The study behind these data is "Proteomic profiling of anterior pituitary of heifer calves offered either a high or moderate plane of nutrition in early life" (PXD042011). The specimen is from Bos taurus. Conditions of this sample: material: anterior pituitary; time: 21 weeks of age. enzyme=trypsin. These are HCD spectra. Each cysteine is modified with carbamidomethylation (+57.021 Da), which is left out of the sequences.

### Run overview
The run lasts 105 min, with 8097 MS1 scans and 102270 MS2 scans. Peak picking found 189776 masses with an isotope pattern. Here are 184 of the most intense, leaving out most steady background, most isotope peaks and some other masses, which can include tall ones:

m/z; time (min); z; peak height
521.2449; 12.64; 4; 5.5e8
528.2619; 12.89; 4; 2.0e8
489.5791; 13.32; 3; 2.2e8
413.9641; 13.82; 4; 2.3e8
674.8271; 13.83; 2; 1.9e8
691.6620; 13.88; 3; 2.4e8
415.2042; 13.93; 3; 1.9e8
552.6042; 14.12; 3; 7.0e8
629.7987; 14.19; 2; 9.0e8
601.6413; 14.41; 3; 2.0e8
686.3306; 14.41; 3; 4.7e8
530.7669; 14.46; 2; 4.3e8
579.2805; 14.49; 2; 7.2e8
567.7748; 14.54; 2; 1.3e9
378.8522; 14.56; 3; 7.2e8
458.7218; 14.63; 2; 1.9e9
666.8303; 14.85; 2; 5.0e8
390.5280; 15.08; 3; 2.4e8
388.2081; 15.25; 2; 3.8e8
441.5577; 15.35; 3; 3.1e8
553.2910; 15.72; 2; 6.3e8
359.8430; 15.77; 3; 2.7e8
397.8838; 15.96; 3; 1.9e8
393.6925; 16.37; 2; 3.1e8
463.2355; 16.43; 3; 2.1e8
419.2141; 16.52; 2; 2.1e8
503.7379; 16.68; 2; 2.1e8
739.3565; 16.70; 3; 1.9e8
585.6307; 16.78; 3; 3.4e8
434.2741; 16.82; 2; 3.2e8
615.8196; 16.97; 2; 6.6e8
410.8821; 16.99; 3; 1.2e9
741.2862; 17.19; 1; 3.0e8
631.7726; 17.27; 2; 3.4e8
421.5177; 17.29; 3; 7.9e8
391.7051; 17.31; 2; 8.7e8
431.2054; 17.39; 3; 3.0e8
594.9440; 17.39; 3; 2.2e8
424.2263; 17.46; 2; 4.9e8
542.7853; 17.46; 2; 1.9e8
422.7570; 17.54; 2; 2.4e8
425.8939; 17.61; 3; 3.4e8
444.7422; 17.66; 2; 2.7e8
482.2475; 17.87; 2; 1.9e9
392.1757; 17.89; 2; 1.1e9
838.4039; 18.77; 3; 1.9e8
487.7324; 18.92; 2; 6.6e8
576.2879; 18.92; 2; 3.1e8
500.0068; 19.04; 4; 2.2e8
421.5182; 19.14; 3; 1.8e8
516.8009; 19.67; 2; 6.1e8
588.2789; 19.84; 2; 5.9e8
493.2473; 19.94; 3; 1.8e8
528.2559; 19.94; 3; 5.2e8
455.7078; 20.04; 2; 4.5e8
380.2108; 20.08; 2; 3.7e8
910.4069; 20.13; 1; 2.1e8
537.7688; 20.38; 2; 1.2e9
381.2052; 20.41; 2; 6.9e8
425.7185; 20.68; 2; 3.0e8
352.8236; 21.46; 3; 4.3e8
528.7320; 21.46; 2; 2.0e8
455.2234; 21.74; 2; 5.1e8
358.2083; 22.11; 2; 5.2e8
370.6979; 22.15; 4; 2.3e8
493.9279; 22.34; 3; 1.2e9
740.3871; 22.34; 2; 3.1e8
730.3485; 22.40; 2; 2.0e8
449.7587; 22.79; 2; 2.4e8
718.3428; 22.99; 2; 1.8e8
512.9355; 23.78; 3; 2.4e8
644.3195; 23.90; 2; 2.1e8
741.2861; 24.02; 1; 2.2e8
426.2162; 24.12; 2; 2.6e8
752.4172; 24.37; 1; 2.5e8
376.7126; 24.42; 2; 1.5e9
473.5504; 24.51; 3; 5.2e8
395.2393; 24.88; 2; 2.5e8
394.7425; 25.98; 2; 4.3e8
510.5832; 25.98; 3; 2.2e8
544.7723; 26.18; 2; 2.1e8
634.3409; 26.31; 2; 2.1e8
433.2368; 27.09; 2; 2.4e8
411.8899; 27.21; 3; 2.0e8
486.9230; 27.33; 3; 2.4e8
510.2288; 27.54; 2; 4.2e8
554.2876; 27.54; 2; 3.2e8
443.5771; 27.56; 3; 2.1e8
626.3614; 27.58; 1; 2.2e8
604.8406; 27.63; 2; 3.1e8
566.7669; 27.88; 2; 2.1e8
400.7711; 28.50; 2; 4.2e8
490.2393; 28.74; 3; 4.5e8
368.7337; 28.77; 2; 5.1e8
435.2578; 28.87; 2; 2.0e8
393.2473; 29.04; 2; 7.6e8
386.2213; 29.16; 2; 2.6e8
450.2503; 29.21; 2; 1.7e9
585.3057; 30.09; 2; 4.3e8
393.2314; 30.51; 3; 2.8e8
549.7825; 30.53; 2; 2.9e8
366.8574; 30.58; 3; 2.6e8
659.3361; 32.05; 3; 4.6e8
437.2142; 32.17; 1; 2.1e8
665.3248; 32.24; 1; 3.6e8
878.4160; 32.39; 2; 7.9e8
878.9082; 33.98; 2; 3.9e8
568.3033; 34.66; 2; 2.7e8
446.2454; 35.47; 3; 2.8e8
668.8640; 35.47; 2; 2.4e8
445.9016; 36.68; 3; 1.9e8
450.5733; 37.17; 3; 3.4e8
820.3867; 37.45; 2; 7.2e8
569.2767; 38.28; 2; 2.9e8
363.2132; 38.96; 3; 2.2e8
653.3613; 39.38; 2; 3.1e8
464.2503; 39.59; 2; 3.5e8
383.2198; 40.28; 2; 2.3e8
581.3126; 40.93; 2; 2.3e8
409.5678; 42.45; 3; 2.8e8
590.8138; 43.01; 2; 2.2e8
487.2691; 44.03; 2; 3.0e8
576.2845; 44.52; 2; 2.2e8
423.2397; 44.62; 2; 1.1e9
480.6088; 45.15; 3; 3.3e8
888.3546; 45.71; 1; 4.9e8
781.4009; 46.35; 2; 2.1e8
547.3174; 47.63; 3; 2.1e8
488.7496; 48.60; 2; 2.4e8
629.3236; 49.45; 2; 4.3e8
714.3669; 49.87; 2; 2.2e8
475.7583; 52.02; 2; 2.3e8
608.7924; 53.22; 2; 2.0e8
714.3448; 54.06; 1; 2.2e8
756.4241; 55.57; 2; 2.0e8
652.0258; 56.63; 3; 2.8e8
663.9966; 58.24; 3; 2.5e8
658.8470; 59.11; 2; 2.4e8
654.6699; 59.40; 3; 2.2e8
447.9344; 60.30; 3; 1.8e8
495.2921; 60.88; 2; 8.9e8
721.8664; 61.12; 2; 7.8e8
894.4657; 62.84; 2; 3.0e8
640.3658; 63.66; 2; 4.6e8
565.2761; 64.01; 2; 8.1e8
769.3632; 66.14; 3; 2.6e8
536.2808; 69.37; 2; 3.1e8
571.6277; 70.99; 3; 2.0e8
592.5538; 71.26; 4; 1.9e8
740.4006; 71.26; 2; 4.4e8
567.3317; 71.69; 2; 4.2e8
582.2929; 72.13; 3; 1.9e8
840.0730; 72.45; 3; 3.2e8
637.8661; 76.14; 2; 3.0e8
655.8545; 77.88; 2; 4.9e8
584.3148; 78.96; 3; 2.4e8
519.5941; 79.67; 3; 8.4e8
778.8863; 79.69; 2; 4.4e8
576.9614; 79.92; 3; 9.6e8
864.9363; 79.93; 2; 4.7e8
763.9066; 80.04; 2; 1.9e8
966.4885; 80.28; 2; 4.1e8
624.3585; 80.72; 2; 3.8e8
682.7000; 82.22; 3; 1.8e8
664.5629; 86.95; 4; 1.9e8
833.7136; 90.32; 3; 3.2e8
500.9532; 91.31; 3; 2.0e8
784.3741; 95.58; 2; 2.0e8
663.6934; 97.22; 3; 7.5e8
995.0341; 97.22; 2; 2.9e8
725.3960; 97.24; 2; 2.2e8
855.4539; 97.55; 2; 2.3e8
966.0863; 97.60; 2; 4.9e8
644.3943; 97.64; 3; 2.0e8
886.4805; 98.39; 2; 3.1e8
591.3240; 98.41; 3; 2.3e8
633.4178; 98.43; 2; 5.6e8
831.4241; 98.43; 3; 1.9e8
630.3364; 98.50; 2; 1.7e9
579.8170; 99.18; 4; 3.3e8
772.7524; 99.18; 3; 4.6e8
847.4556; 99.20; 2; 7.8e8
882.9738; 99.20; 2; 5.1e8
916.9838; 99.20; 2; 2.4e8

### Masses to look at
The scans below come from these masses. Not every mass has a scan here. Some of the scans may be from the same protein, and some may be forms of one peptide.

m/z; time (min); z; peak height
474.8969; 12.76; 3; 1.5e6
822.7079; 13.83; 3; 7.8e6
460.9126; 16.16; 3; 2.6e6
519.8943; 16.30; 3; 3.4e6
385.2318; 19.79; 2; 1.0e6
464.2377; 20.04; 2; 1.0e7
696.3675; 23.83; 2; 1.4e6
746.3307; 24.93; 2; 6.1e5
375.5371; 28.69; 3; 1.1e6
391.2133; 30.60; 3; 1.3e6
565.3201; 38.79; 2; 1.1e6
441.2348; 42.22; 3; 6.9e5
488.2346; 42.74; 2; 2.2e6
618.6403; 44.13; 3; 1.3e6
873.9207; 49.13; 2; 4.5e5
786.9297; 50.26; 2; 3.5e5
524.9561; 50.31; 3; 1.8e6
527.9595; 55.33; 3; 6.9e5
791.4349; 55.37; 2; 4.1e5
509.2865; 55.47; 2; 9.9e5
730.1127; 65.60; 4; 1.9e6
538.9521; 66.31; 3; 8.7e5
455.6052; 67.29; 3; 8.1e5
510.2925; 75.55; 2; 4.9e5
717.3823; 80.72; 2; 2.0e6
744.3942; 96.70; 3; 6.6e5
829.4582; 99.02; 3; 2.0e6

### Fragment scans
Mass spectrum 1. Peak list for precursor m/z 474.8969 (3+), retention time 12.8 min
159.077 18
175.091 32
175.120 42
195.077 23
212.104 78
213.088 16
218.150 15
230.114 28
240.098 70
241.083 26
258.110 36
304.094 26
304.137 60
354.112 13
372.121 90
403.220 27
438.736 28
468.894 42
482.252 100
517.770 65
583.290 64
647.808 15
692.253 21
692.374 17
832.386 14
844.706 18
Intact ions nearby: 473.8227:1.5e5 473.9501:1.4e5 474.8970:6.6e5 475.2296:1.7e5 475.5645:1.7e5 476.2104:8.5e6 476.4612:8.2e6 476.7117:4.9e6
Peak annotations: no assignments
ID: no peptide assigned

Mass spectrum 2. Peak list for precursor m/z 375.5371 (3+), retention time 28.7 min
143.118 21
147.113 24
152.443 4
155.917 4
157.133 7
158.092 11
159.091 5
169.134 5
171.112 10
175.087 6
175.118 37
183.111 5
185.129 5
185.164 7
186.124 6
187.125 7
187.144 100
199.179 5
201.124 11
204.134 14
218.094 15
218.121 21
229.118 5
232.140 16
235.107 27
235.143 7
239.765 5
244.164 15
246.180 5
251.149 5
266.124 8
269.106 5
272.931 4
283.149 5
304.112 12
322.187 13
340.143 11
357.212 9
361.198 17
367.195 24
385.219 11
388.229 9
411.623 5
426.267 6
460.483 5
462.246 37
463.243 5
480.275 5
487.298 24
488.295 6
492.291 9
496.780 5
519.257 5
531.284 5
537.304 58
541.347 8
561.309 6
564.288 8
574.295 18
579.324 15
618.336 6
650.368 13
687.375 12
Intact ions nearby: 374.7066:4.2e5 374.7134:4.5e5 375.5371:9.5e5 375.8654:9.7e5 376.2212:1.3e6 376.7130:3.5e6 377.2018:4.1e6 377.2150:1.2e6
Peak annotations:
mz,ion
175.118,y1 +R
361.198,y2 +W
462.246,y3 +T
561.309,y4 +V
618.336,y5 +G
266.124,b3 +AGH
564.288,b6 +QLG
158.092,y1-NH3
357.212,y6-H2O 2+
159.091,W immonium
ID: AGHQLGVTWR
ID confidence: near certain
Protein: Small ribosomal subunit protein mS39 (PTCD3, Q2KI62)

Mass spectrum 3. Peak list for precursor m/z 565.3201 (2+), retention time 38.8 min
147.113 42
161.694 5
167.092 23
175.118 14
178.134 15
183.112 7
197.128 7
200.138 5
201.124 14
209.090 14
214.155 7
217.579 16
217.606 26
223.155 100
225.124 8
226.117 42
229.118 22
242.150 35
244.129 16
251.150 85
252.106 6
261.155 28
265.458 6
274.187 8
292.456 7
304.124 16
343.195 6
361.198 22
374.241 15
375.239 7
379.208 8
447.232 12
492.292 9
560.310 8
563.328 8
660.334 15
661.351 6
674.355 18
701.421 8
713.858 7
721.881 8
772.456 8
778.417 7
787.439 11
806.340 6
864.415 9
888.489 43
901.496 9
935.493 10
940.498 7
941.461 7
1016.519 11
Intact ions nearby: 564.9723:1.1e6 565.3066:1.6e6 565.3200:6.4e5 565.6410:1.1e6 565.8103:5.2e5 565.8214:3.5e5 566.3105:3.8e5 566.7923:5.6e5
Peak annotations:
mz,ion
175.118,y1 +R
447.232,y4 +TGN
560.310,y5 +L
674.355,y6 +N
787.439,y7 +L
888.489,y8 +T
242.150,b2 +LQ
343.195,b3 +T
225.124,b2-NH3
214.155,a2
ID: LQTLNLTGNR
ID confidence: near certain
Protein: Leucine rich repeat containing 47 (LRRC47, A0AAA9TA93)

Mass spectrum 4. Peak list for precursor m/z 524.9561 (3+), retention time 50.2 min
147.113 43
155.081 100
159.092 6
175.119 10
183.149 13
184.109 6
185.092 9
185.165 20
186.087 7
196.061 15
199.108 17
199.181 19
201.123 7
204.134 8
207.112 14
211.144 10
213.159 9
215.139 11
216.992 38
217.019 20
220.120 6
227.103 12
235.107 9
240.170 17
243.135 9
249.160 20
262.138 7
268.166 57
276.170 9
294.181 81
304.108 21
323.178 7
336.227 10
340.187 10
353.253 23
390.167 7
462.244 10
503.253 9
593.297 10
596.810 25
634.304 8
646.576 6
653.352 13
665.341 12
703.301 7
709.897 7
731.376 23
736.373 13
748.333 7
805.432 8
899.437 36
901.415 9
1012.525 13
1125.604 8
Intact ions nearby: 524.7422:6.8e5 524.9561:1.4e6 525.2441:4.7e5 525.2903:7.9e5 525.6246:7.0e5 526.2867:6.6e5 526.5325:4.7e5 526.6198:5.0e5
Peak annotations:
mz,ion
147.113,y1 +K
294.181,y2 +F
731.376,y6
596.810,y10 2+
653.352,y11 2+ +L
709.897,y12 2+ +L
155.081,b2 +GP
268.166,b3 +L
276.170,y2-H2O
1012.525,y9-NH3
240.170,a3
183.149,int. PL-CO
207.112,int. YA-CO
211.144,int. PL
235.107,int. YA
462.244,int. YAAR
ID: GPLLYAARPPQDFK
ID confidence: very likely
Protein: Leucine rich repeat containing 47 (LRRC47, A0AAA9TA93)

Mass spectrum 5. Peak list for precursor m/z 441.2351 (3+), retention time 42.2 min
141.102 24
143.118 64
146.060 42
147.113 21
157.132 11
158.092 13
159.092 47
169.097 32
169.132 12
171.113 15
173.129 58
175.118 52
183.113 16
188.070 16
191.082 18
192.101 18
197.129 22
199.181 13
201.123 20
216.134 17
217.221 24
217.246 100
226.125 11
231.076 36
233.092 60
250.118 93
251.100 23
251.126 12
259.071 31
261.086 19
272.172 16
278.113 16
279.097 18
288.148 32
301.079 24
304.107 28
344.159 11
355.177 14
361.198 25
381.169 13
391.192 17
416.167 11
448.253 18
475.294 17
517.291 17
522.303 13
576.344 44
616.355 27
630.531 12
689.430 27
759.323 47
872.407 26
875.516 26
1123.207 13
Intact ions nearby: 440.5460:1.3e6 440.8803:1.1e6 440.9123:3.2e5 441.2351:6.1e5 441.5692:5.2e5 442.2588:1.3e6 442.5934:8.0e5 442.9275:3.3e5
Peak annotations:
mz,ion
147.113,y1 +K
475.294,y4 +ATR
576.344,y5 +T
689.430,y6 +L
875.516,y7 +W
522.303,y9 2+ +PA
279.097,b2 +YD
261.086,b2-H2O
251.100,a2
159.092,W immonium
ID: YDPAWLTATRK
ID confidence: near certain
Protein: p125 (XPC, E1BDJ1)

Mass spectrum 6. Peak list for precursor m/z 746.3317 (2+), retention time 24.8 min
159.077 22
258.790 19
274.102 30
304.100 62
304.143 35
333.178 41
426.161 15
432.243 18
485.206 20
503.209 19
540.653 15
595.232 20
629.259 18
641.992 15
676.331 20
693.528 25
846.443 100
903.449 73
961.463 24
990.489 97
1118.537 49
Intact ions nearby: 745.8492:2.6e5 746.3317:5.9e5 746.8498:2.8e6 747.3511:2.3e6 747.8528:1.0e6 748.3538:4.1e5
Peak annotations:
mz,ion
676.331,y6
846.443,y8 +AV
961.463,y9 +D
274.102,b3 +ESG
ID: ESGEGADAVVDEASR
ID confidence: very likely
Protein: Leucine rich repeat containing 47 (LRRC47, A0AAA9TA93)

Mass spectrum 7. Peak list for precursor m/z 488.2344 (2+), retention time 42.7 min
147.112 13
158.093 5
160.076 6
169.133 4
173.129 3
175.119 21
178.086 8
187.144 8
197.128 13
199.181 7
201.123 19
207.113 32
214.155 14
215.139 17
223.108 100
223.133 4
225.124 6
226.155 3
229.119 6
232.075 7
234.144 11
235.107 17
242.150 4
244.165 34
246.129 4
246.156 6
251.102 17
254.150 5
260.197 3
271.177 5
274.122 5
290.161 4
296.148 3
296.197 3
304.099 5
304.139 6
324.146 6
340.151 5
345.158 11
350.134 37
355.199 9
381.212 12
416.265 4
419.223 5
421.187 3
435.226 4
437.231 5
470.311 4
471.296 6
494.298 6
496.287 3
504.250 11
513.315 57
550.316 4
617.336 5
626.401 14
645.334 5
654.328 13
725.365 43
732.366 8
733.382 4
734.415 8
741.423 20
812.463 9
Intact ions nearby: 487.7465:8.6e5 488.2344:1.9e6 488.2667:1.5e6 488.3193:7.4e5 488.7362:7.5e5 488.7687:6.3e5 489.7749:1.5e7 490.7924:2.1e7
Peak annotations:
mz,ion
147.112,y1 +K
234.144,y2 +S
381.212,y3 +F
494.298,y4 +L
654.328,y5 +C
725.365,y6 +A
251.102,b2 +SY
223.108,a2
345.158,int. ACL
421.187,int. CLF
ID: SYACLFSK
ID confidence: near certain
Protein: SUMO-activating enzyme subunit 2 (UBA2, A4FV12)
Further peaks fit a co-eluting peptide: YADLPGIAR (2+), giving y1 175.119, b2 235.107, y2 246.156, b3 350.134, y5 513.315, y6 626.401, y7 741.423, y8 812.463

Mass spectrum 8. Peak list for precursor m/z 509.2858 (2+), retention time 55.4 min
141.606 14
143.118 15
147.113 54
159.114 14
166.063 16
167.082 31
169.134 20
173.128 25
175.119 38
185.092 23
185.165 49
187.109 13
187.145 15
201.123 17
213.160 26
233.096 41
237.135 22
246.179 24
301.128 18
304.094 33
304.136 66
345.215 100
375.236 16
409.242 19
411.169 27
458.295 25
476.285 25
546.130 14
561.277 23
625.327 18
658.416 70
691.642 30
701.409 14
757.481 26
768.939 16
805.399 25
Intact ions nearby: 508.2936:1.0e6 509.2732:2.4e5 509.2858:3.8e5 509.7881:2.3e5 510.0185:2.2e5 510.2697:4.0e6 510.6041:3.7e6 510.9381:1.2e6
Peak annotations:
mz,ion
147.113,y1 +K
345.215,y3 +PT
458.295,y4 +L
658.416,y6 +SL
757.481,y7 +V
233.096,a2
ID: EMVSLLPTK
ID confidence: likely
Protein: KIF-binding protein (KIFBP, Q3SYS9), if the peptide is right

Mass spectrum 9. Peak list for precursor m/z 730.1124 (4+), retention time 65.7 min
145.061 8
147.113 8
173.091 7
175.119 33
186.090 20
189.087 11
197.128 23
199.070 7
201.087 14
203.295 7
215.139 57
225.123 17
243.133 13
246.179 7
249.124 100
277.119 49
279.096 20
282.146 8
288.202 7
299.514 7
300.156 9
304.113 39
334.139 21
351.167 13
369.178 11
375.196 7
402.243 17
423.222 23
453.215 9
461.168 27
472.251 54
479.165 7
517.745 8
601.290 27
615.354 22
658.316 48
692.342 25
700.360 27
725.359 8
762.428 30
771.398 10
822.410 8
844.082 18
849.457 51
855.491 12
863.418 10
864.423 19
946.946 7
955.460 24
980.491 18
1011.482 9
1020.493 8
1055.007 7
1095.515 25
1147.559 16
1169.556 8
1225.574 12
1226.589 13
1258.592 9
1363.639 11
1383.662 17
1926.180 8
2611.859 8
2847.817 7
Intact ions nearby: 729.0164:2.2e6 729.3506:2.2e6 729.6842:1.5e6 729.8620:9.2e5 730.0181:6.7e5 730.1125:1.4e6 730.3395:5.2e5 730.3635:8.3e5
Peak annotations:
mz,ion
175.119,y1 +R
658.316,y5
771.398,y6 +L
1383.662,y11
692.342,y11 2+
822.410,y13 2+ +FL
955.460,y15 2+ +EH
844.082,y21 3+
243.133,b2 +EI
300.156,b3 +G
946.946,y15-NH3 2+
225.123,b2-H2O
282.146,b3-H2O
369.178,b4-H2O
215.139,a2
725.359,precursor-H2O 4+
423.222,int. PPLD
ID: EIGSPPLDPTEHFLPEEEKLPEQER at M+1
ID confidence: very likely
Protein: KIF-binding protein (KIFBP, Q3SYS9)

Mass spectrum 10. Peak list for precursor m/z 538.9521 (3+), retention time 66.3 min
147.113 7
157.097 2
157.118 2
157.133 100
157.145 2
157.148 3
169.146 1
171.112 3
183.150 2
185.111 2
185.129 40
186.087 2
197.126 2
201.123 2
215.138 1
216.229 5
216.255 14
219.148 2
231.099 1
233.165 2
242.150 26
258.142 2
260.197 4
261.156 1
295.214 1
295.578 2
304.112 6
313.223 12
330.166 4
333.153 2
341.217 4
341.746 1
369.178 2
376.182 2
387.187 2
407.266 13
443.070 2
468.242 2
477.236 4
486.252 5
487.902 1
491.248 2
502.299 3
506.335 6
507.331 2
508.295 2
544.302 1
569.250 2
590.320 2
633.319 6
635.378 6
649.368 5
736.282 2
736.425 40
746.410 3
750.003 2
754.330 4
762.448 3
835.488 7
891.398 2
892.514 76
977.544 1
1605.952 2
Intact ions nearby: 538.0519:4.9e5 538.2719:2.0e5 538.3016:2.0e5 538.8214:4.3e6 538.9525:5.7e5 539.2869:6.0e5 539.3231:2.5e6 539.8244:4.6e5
Peak annotations:
mz,ion
147.113,y1 +K
502.299,y5
649.368,y6 +F
762.448,y7 +I
569.250,b5
754.330,b7 +AN
ID: HCLSAANVIFGQIGK
ID confidence: very likely
Protein: KIF-binding protein (KIFBP, Q3SYS9)
Further peaks fit a co-eluting peptide: ALGVTEVFIK (2+), giving b2 185.129, b3 242.150, y2 260.197, b4 341.217, y3 407.266, y4 506.335, y5 635.378, y6 736.425, y7 835.488, y8 892.514

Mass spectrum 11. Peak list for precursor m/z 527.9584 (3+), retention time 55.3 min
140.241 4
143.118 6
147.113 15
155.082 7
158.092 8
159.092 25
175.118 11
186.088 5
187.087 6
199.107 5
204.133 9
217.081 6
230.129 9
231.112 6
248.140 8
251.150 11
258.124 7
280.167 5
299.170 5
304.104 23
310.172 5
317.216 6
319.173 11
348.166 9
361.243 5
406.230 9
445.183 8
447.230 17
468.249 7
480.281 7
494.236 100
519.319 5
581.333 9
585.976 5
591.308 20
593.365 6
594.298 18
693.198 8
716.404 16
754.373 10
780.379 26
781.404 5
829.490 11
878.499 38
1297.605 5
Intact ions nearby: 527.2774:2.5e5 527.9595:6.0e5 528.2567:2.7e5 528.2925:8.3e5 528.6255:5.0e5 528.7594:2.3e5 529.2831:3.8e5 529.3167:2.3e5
Peak annotations:
mz,ion
147.113,y1 +K
310.172,y2 +Y
468.249,y4 +GT
581.333,y5 +I
878.499,y8 +PTV
251.150,b2 +HL
494.236,b4 +DQ
348.166,b3-H2O
ID: HLDQPLPTVIGTYK
ID confidence: near certain
Protein: p125 (XPC, E1BDJ1)

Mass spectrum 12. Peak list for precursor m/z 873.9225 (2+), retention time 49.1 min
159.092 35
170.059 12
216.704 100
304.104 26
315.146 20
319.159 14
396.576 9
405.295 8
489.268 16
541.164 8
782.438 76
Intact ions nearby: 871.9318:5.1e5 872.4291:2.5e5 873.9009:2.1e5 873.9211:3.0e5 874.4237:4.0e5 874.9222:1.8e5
Peak annotations:
mz,ion
319.159,y3 +DGK
489.268,y5 +AV
782.438,y8 +PPV
315.146,b2 +WQ
159.092,W immonium
ID: WQTEEYQPPVAVDGK
ID confidence: very likely
Protein: p125 (XPC, E1BDJ1)

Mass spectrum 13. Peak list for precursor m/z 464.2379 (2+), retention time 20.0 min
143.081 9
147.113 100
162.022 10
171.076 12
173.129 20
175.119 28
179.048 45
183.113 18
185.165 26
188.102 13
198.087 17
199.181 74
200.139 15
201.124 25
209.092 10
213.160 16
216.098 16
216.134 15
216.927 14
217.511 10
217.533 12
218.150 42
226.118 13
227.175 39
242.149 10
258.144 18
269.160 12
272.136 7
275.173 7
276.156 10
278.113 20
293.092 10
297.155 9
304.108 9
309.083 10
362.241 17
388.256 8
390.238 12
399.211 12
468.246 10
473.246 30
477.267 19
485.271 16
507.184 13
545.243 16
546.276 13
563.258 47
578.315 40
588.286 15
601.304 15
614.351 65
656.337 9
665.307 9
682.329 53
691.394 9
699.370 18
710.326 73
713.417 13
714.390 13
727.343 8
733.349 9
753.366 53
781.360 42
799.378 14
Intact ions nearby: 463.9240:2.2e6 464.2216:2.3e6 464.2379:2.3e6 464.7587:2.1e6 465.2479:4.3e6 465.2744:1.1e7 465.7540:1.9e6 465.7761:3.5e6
Peak annotations:
mz,ion
147.113,y1 +K
218.150,y2 +A
656.337,y6
272.136,b2 +RD
563.258,b5 +FGS
710.326,b6 +F
781.360,b7 +A
200.139,y2-H2O
201.124,y2-NH3
545.243,b5-H2O
682.329,a6
753.366,a7
ID: RDFGSFAK
ID confidence: near certain
Protein: Superoxide dismutase [Mn], mitochondrial (SOD2, P41976)
Further peaks fit a co-eluting peptide: NKLEVDITDSKK (3+), giving y3 362.241, y4 477.267, b4 485.271, y5 578.315, y6 691.394, b6 699.370

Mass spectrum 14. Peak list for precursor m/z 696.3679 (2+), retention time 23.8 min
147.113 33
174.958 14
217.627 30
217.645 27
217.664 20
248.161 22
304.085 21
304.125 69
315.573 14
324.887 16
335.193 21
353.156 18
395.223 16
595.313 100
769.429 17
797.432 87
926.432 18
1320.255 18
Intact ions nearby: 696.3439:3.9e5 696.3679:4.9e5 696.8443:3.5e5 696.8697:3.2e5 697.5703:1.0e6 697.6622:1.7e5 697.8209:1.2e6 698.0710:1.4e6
Peak annotations:
mz,ion
147.113,y1 +K
248.161,y2 +T
335.193,y3 +S
595.313,y5 +PY
797.432,b7
395.223,y7-H2O 2+
ID: QRGDQLVPYSTK
ID confidence: very likely
Protein: TMEM43 protein (TMEM43, A6QQR5)

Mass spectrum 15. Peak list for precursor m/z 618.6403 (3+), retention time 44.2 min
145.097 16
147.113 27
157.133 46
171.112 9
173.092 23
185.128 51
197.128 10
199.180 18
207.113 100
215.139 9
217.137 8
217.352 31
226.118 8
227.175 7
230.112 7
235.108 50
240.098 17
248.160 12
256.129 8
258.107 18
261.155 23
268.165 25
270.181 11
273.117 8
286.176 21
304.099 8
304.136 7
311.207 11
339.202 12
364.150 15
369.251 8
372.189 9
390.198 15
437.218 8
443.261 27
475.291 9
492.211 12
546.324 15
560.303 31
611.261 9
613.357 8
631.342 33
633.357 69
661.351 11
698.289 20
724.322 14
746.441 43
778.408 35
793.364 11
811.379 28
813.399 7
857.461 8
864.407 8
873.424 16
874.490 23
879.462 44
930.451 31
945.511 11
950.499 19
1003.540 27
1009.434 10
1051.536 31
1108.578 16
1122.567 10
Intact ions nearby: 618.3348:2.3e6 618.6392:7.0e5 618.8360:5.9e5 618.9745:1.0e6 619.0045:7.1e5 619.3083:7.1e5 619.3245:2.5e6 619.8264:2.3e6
Peak annotations:
mz,ion
147.113,y1 +K
560.303,y5
661.351,y6 +T
873.424,y8 +PD
437.218,y8 2+
930.451,y9 +G
611.261,b6
698.289,b7 +S
811.379,b8 +L
793.364,b8-H2O
ID: HMVGADSLIGPDTQVGEK
ID confidence: very likely
Protein: Translation initiation factor eIF2B subunit gamma (EIF2B3, A5PJI7)
Further peaks fit a co-eluting peptide: LATATFAGIENK (2+), giving b2 185.128, y2 261.155, b3 286.176, y3 390.198, y6 631.342, y7 778.408, y8 879.462, y9 950.499, y10 1051.536

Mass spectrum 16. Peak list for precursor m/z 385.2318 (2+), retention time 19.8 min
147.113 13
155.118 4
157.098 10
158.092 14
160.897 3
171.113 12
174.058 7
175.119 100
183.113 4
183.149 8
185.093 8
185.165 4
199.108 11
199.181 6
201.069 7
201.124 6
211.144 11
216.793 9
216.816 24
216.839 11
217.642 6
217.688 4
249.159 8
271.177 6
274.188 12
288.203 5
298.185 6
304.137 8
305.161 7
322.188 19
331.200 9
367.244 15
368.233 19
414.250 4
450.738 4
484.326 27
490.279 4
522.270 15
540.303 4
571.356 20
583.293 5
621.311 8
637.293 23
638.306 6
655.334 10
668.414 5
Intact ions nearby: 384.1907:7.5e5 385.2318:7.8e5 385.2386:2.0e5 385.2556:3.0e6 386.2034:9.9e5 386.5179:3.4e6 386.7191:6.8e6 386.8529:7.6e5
Peak annotations:
mz,ion
175.119,y1 +R
288.203,y2 +L
484.326,y4 +PV
571.356,y5 +S
668.414,y6 +P
199.108,b2 +TP
158.092,y1-NH3
271.177,y2-NH3
171.113,a2
ID: TPSPVLR
ID confidence: very likely
Protein: Eukaryotic translation initiation factor 4 gamma 3 (EIF4G3, A0A3Q1M1I5)

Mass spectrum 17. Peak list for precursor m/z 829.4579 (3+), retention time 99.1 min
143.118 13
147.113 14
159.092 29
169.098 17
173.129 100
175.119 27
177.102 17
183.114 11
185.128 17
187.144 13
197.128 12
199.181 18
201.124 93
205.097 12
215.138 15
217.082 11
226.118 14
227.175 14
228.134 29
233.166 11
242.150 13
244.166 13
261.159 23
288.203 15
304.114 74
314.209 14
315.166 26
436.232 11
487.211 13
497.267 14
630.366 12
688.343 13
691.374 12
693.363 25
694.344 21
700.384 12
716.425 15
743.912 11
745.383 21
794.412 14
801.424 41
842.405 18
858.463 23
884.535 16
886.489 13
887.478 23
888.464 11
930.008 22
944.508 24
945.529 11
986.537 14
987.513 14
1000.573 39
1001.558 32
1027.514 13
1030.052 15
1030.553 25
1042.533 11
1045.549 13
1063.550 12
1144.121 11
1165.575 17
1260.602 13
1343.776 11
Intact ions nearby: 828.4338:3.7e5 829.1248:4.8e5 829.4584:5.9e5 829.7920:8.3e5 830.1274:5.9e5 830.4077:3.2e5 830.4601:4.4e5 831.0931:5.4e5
Peak annotations:
mz,ion
147.113,y1 +K
1343.776,y11
886.489,y15 2+
930.008,y16 2+ +S
986.537,y17 2+ +L
1030.052,y18 2+ +S
201.124,b2 +SI
314.209,b3 +L
183.114,b2-H2O
497.267,b5-H2O
173.129,a2
315.166,int. LNS
1030.553,y18 2+ 13C
ID: SILNSLSGEELETLKLELEQLK
ID confidence: very likely
Protein: Protein FAM114A2 (FAM114A1, Q2T9N1)

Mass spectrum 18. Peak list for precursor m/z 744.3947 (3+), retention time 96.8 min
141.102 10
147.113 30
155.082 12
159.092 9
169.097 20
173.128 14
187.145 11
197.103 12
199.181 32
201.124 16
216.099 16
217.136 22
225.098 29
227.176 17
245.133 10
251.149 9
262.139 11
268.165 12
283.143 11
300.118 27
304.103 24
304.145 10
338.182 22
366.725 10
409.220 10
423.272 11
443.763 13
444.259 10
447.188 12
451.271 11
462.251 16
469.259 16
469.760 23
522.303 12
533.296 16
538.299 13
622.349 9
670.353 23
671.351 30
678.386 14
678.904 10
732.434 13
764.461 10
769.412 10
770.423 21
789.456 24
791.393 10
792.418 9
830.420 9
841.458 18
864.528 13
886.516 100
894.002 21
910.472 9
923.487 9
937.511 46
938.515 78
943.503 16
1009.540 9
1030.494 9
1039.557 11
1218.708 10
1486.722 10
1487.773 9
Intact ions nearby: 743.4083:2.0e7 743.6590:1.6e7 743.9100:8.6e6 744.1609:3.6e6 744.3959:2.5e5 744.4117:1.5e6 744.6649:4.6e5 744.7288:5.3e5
Peak annotations:
mz,ion
338.182,y2 +YR
451.271,y3 +L
522.303,y4 +A
732.434,y6 +PL
366.725,y6 2+
789.456,y7 +G
886.516,y8 +P
443.763,y8 2+
245.133,b2 +ML
830.420,b7
943.503,b8 +L
938.515,b18-H2O 2+
217.136,a2
268.165,int. GPL
ID: MLAYTHLLMEAAPGPLALYR
ID confidence: very likely
Protein: Mannosyltransferase (ALG12, A5PJJ2)
Further peaks fit a co-eluting peptide: LLSHSLLVTLASHLPSDFTPAVHASLDK (4+), giving y1 147.113, b2 227.176, y2 262.139, y5 533.296, b5 538.299, y6 670.353, b7 764.461, y9 937.511

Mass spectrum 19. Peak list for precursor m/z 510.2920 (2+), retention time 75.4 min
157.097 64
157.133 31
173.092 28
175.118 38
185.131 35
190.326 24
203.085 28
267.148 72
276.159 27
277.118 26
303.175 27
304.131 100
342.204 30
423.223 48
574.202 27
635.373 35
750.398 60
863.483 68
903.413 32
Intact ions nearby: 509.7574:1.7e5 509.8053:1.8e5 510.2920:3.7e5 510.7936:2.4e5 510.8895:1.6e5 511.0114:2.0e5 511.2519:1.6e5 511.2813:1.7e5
Peak annotations:
mz,ion
276.159,y2 +EK
423.223,y3 +F
635.373,y5 +LV
750.398,y6 +D
863.483,y7 +I
157.097,b2 +GV
342.204,int. IDL
ID: GVIDLVFEK
ID confidence: near certain
Protein: Eukaryotic translation initiation factor 4 gamma 3 (EIF4G3, A0A3Q1M1I5)

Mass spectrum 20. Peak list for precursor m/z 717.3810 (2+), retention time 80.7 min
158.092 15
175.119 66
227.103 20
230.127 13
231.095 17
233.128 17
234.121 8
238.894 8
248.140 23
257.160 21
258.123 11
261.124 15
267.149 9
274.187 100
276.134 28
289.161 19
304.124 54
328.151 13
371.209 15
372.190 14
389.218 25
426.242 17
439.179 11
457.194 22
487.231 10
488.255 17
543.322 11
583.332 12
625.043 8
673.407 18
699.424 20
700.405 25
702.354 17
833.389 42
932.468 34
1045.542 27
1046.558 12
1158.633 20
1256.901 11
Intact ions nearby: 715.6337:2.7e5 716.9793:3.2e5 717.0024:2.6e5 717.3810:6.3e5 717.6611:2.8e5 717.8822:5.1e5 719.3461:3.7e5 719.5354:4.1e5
Peak annotations:
mz,ion
175.119,y1 +R
289.161,y2 +N
702.354,y6
833.389,y7 +M
932.468,y8 +V
1045.542,y9 +L
1158.633,y10 +I
276.134,b2 +QF
389.218,b3 +I
158.092,y1-NH3
258.123,b2-H2O
371.209,b3-H2O
372.190,b3-NH3
248.140,a2
ID: QFILVMNALDNR
ID confidence: near certain
Protein: SUMO-activating enzyme subunit 2 (UBA2, A4FV12)

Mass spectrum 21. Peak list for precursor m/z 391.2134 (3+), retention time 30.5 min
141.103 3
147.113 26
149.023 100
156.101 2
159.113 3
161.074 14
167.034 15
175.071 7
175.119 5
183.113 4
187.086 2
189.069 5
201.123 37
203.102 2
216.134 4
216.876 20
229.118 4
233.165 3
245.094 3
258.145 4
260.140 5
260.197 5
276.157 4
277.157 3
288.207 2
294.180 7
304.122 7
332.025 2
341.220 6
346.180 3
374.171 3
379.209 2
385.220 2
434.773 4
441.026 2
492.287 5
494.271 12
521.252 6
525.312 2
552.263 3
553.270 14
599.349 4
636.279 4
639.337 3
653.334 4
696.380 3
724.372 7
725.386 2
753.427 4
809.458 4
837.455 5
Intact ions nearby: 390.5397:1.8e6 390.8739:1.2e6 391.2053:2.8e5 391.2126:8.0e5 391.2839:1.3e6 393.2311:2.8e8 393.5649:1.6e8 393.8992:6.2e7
Peak annotations:
mz,ion
147.113,y1 +K
260.197,y2 +L
599.349,y6
434.773,y8 2+ +LR
492.287,y9 2+ +D
189.069,b2 +GM
161.074,a2
ID: GMDLRPGNALK
ID confidence: near certain
Protein: Leucine rich repeat containing 47 (LRRC47, A0AAA9TA93)

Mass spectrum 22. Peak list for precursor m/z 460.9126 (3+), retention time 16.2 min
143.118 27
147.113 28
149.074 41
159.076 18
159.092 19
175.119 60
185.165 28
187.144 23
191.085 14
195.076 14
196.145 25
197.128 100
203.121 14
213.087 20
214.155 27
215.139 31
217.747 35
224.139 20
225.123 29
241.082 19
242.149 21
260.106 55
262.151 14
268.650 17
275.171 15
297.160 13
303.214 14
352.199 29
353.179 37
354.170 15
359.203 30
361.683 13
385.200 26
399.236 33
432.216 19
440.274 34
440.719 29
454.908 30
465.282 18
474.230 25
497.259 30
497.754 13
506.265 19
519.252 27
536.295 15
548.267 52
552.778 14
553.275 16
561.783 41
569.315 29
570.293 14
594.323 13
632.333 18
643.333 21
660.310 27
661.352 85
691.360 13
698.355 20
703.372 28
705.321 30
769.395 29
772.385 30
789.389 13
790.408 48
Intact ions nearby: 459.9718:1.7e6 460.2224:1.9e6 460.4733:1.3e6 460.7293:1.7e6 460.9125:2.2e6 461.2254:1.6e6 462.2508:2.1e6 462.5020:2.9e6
Peak annotations:
mz,ion
147.113,y1 +K
303.214,y2 +R
440.274,y3 +H
569.315,y4 +E
698.355,y5 +E
769.395,y6 +A
385.200,y6 2+
506.265,y8 2+ +LE
570.293,y9 2+ +Q
242.149,b2 +QL
440.719,y7-H2O 2+
497.259,y8-H2O 2+
497.754,y8-NH3 2+
561.783,y9-NH3 2+
224.139,b2-H2O
225.123,b2-NH3
352.199,b3-H2O
353.179,b3-NH3
465.282,b4-H2O
594.323,b5-H2O
214.155,a2
454.908,precursor-H2O 3+
ID: QLQLEAEEHRK
ID confidence: near certain
Protein: Leucine rich repeat containing 47 (LRRC47, A0AAA9TA93)

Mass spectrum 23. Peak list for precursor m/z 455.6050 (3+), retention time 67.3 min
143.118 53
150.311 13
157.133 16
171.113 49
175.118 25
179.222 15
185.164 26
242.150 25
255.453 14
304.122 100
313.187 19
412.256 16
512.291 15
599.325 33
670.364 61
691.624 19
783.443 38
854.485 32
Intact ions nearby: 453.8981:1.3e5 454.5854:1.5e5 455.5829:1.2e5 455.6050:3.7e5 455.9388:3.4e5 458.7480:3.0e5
Peak annotations:
mz,ion
175.118,y1 +R
512.291,y4 +TVH
599.325,y5 +S
670.364,y6 +A
783.443,y7 +L
854.485,y8 +A
171.113,b2 +VA
143.118,a2
242.150,int. LQ
313.187,int. LQA
412.256,int. AVLQ
ID: VAVLQALASTVHR
ID confidence: near certain
Protein: Small ribosomal subunit protein mS39 (PTCD3, Q2KI62)

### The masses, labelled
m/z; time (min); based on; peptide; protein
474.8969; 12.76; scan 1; unknown; -
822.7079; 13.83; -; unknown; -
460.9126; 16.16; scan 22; QLQLEAEEHRK; LRRC47
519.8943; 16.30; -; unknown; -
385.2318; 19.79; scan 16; TPSPVLR; EIF4G3
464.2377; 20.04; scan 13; RDFGSFAK; SOD2
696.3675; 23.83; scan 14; QRGDQLVPYSTK; TMEM43
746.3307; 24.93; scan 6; ESGEGADAVVDEASR; LRRC47
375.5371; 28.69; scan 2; AGHQLGVTWR; PTCD3
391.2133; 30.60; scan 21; GMDLRPGNALK; LRRC47
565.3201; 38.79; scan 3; LQTLNLTGNR; LRRC47
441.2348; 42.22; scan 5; YDPAWLTATRK; XPC
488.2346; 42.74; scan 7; SYACLFSK; UBA2
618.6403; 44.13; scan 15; HMVGADSLIGPDTQVGEK; EIF2B3
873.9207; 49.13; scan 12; WQTEEYQPPVAVDGK; XPC
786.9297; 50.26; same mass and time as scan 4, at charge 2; GPLLYAARPPQDFK; LRRC47
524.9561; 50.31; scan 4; GPLLYAARPPQDFK; LRRC47
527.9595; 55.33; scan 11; HLDQPLPTVIGTYK; XPC
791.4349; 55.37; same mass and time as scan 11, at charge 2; HLDQPLPTVIGTYK; XPC
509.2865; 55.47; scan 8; EMVSLLPTK (uncertain); KIFBP, if the peptide is right
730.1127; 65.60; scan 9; EIGSPPLDPTEHFLPEEEKLPEQER at M+1; KIFBP
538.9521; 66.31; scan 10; HCLSAANVIFGQIGK; KIFBP
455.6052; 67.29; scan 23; VAVLQALASTVHR; PTCD3
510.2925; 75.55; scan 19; GVIDLVFEK; EIF4G3
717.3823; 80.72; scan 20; QFILVMNALDNR; UBA2
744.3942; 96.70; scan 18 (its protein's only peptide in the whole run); MLAYTHLLMEAAPGPLALYR; ALG12 (rests on one peptide)
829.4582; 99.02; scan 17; SILNSLSGEELETLKLELEQLK; FAM114A1

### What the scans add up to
- Scans 2 and 23: 2 peptides of Small ribosomal subunit protein mS39 (PTCD3, Q2KI62). These scans cover residues 68-80 and 233-242 of its 688 residues.
- Scans 3, 4, 6, 21 and 22: 5 peptides of Leucine rich repeat containing 47 (LRRC47, A0AAA9TA93). These scans cover residues 183-192, 353-367, 404-414, 455-468 and 485-495 of its 653 residues.
- Scans 5, 11 and 12: 3 peptides of p125 (XPC, E1BDJ1). These scans cover residues 577-587, 621-634 and 728-742 of its 928 residues.
- Scans 7 and 20: 2 peptides of SUMO-activating enzyme subunit 2 (UBA2, A4FV12). These scans cover residues 108-119 and 317-324 of its 640 residues.
- Scans 9 and 10: 2 peptides of KIF-binding protein (KIFBP, Q3SYS9). These scans cover residues 175-199 and 271-285 of its 621 residues. Scan 8 may belong here too.
- Scans 16 and 19: 2 peptides of Eukaryotic translation initiation factor 4 gamma 3 (EIF4G3, A0A3Q1M1I5). These scans cover residues 541-547 and 1101-1109 of its 1896 residues.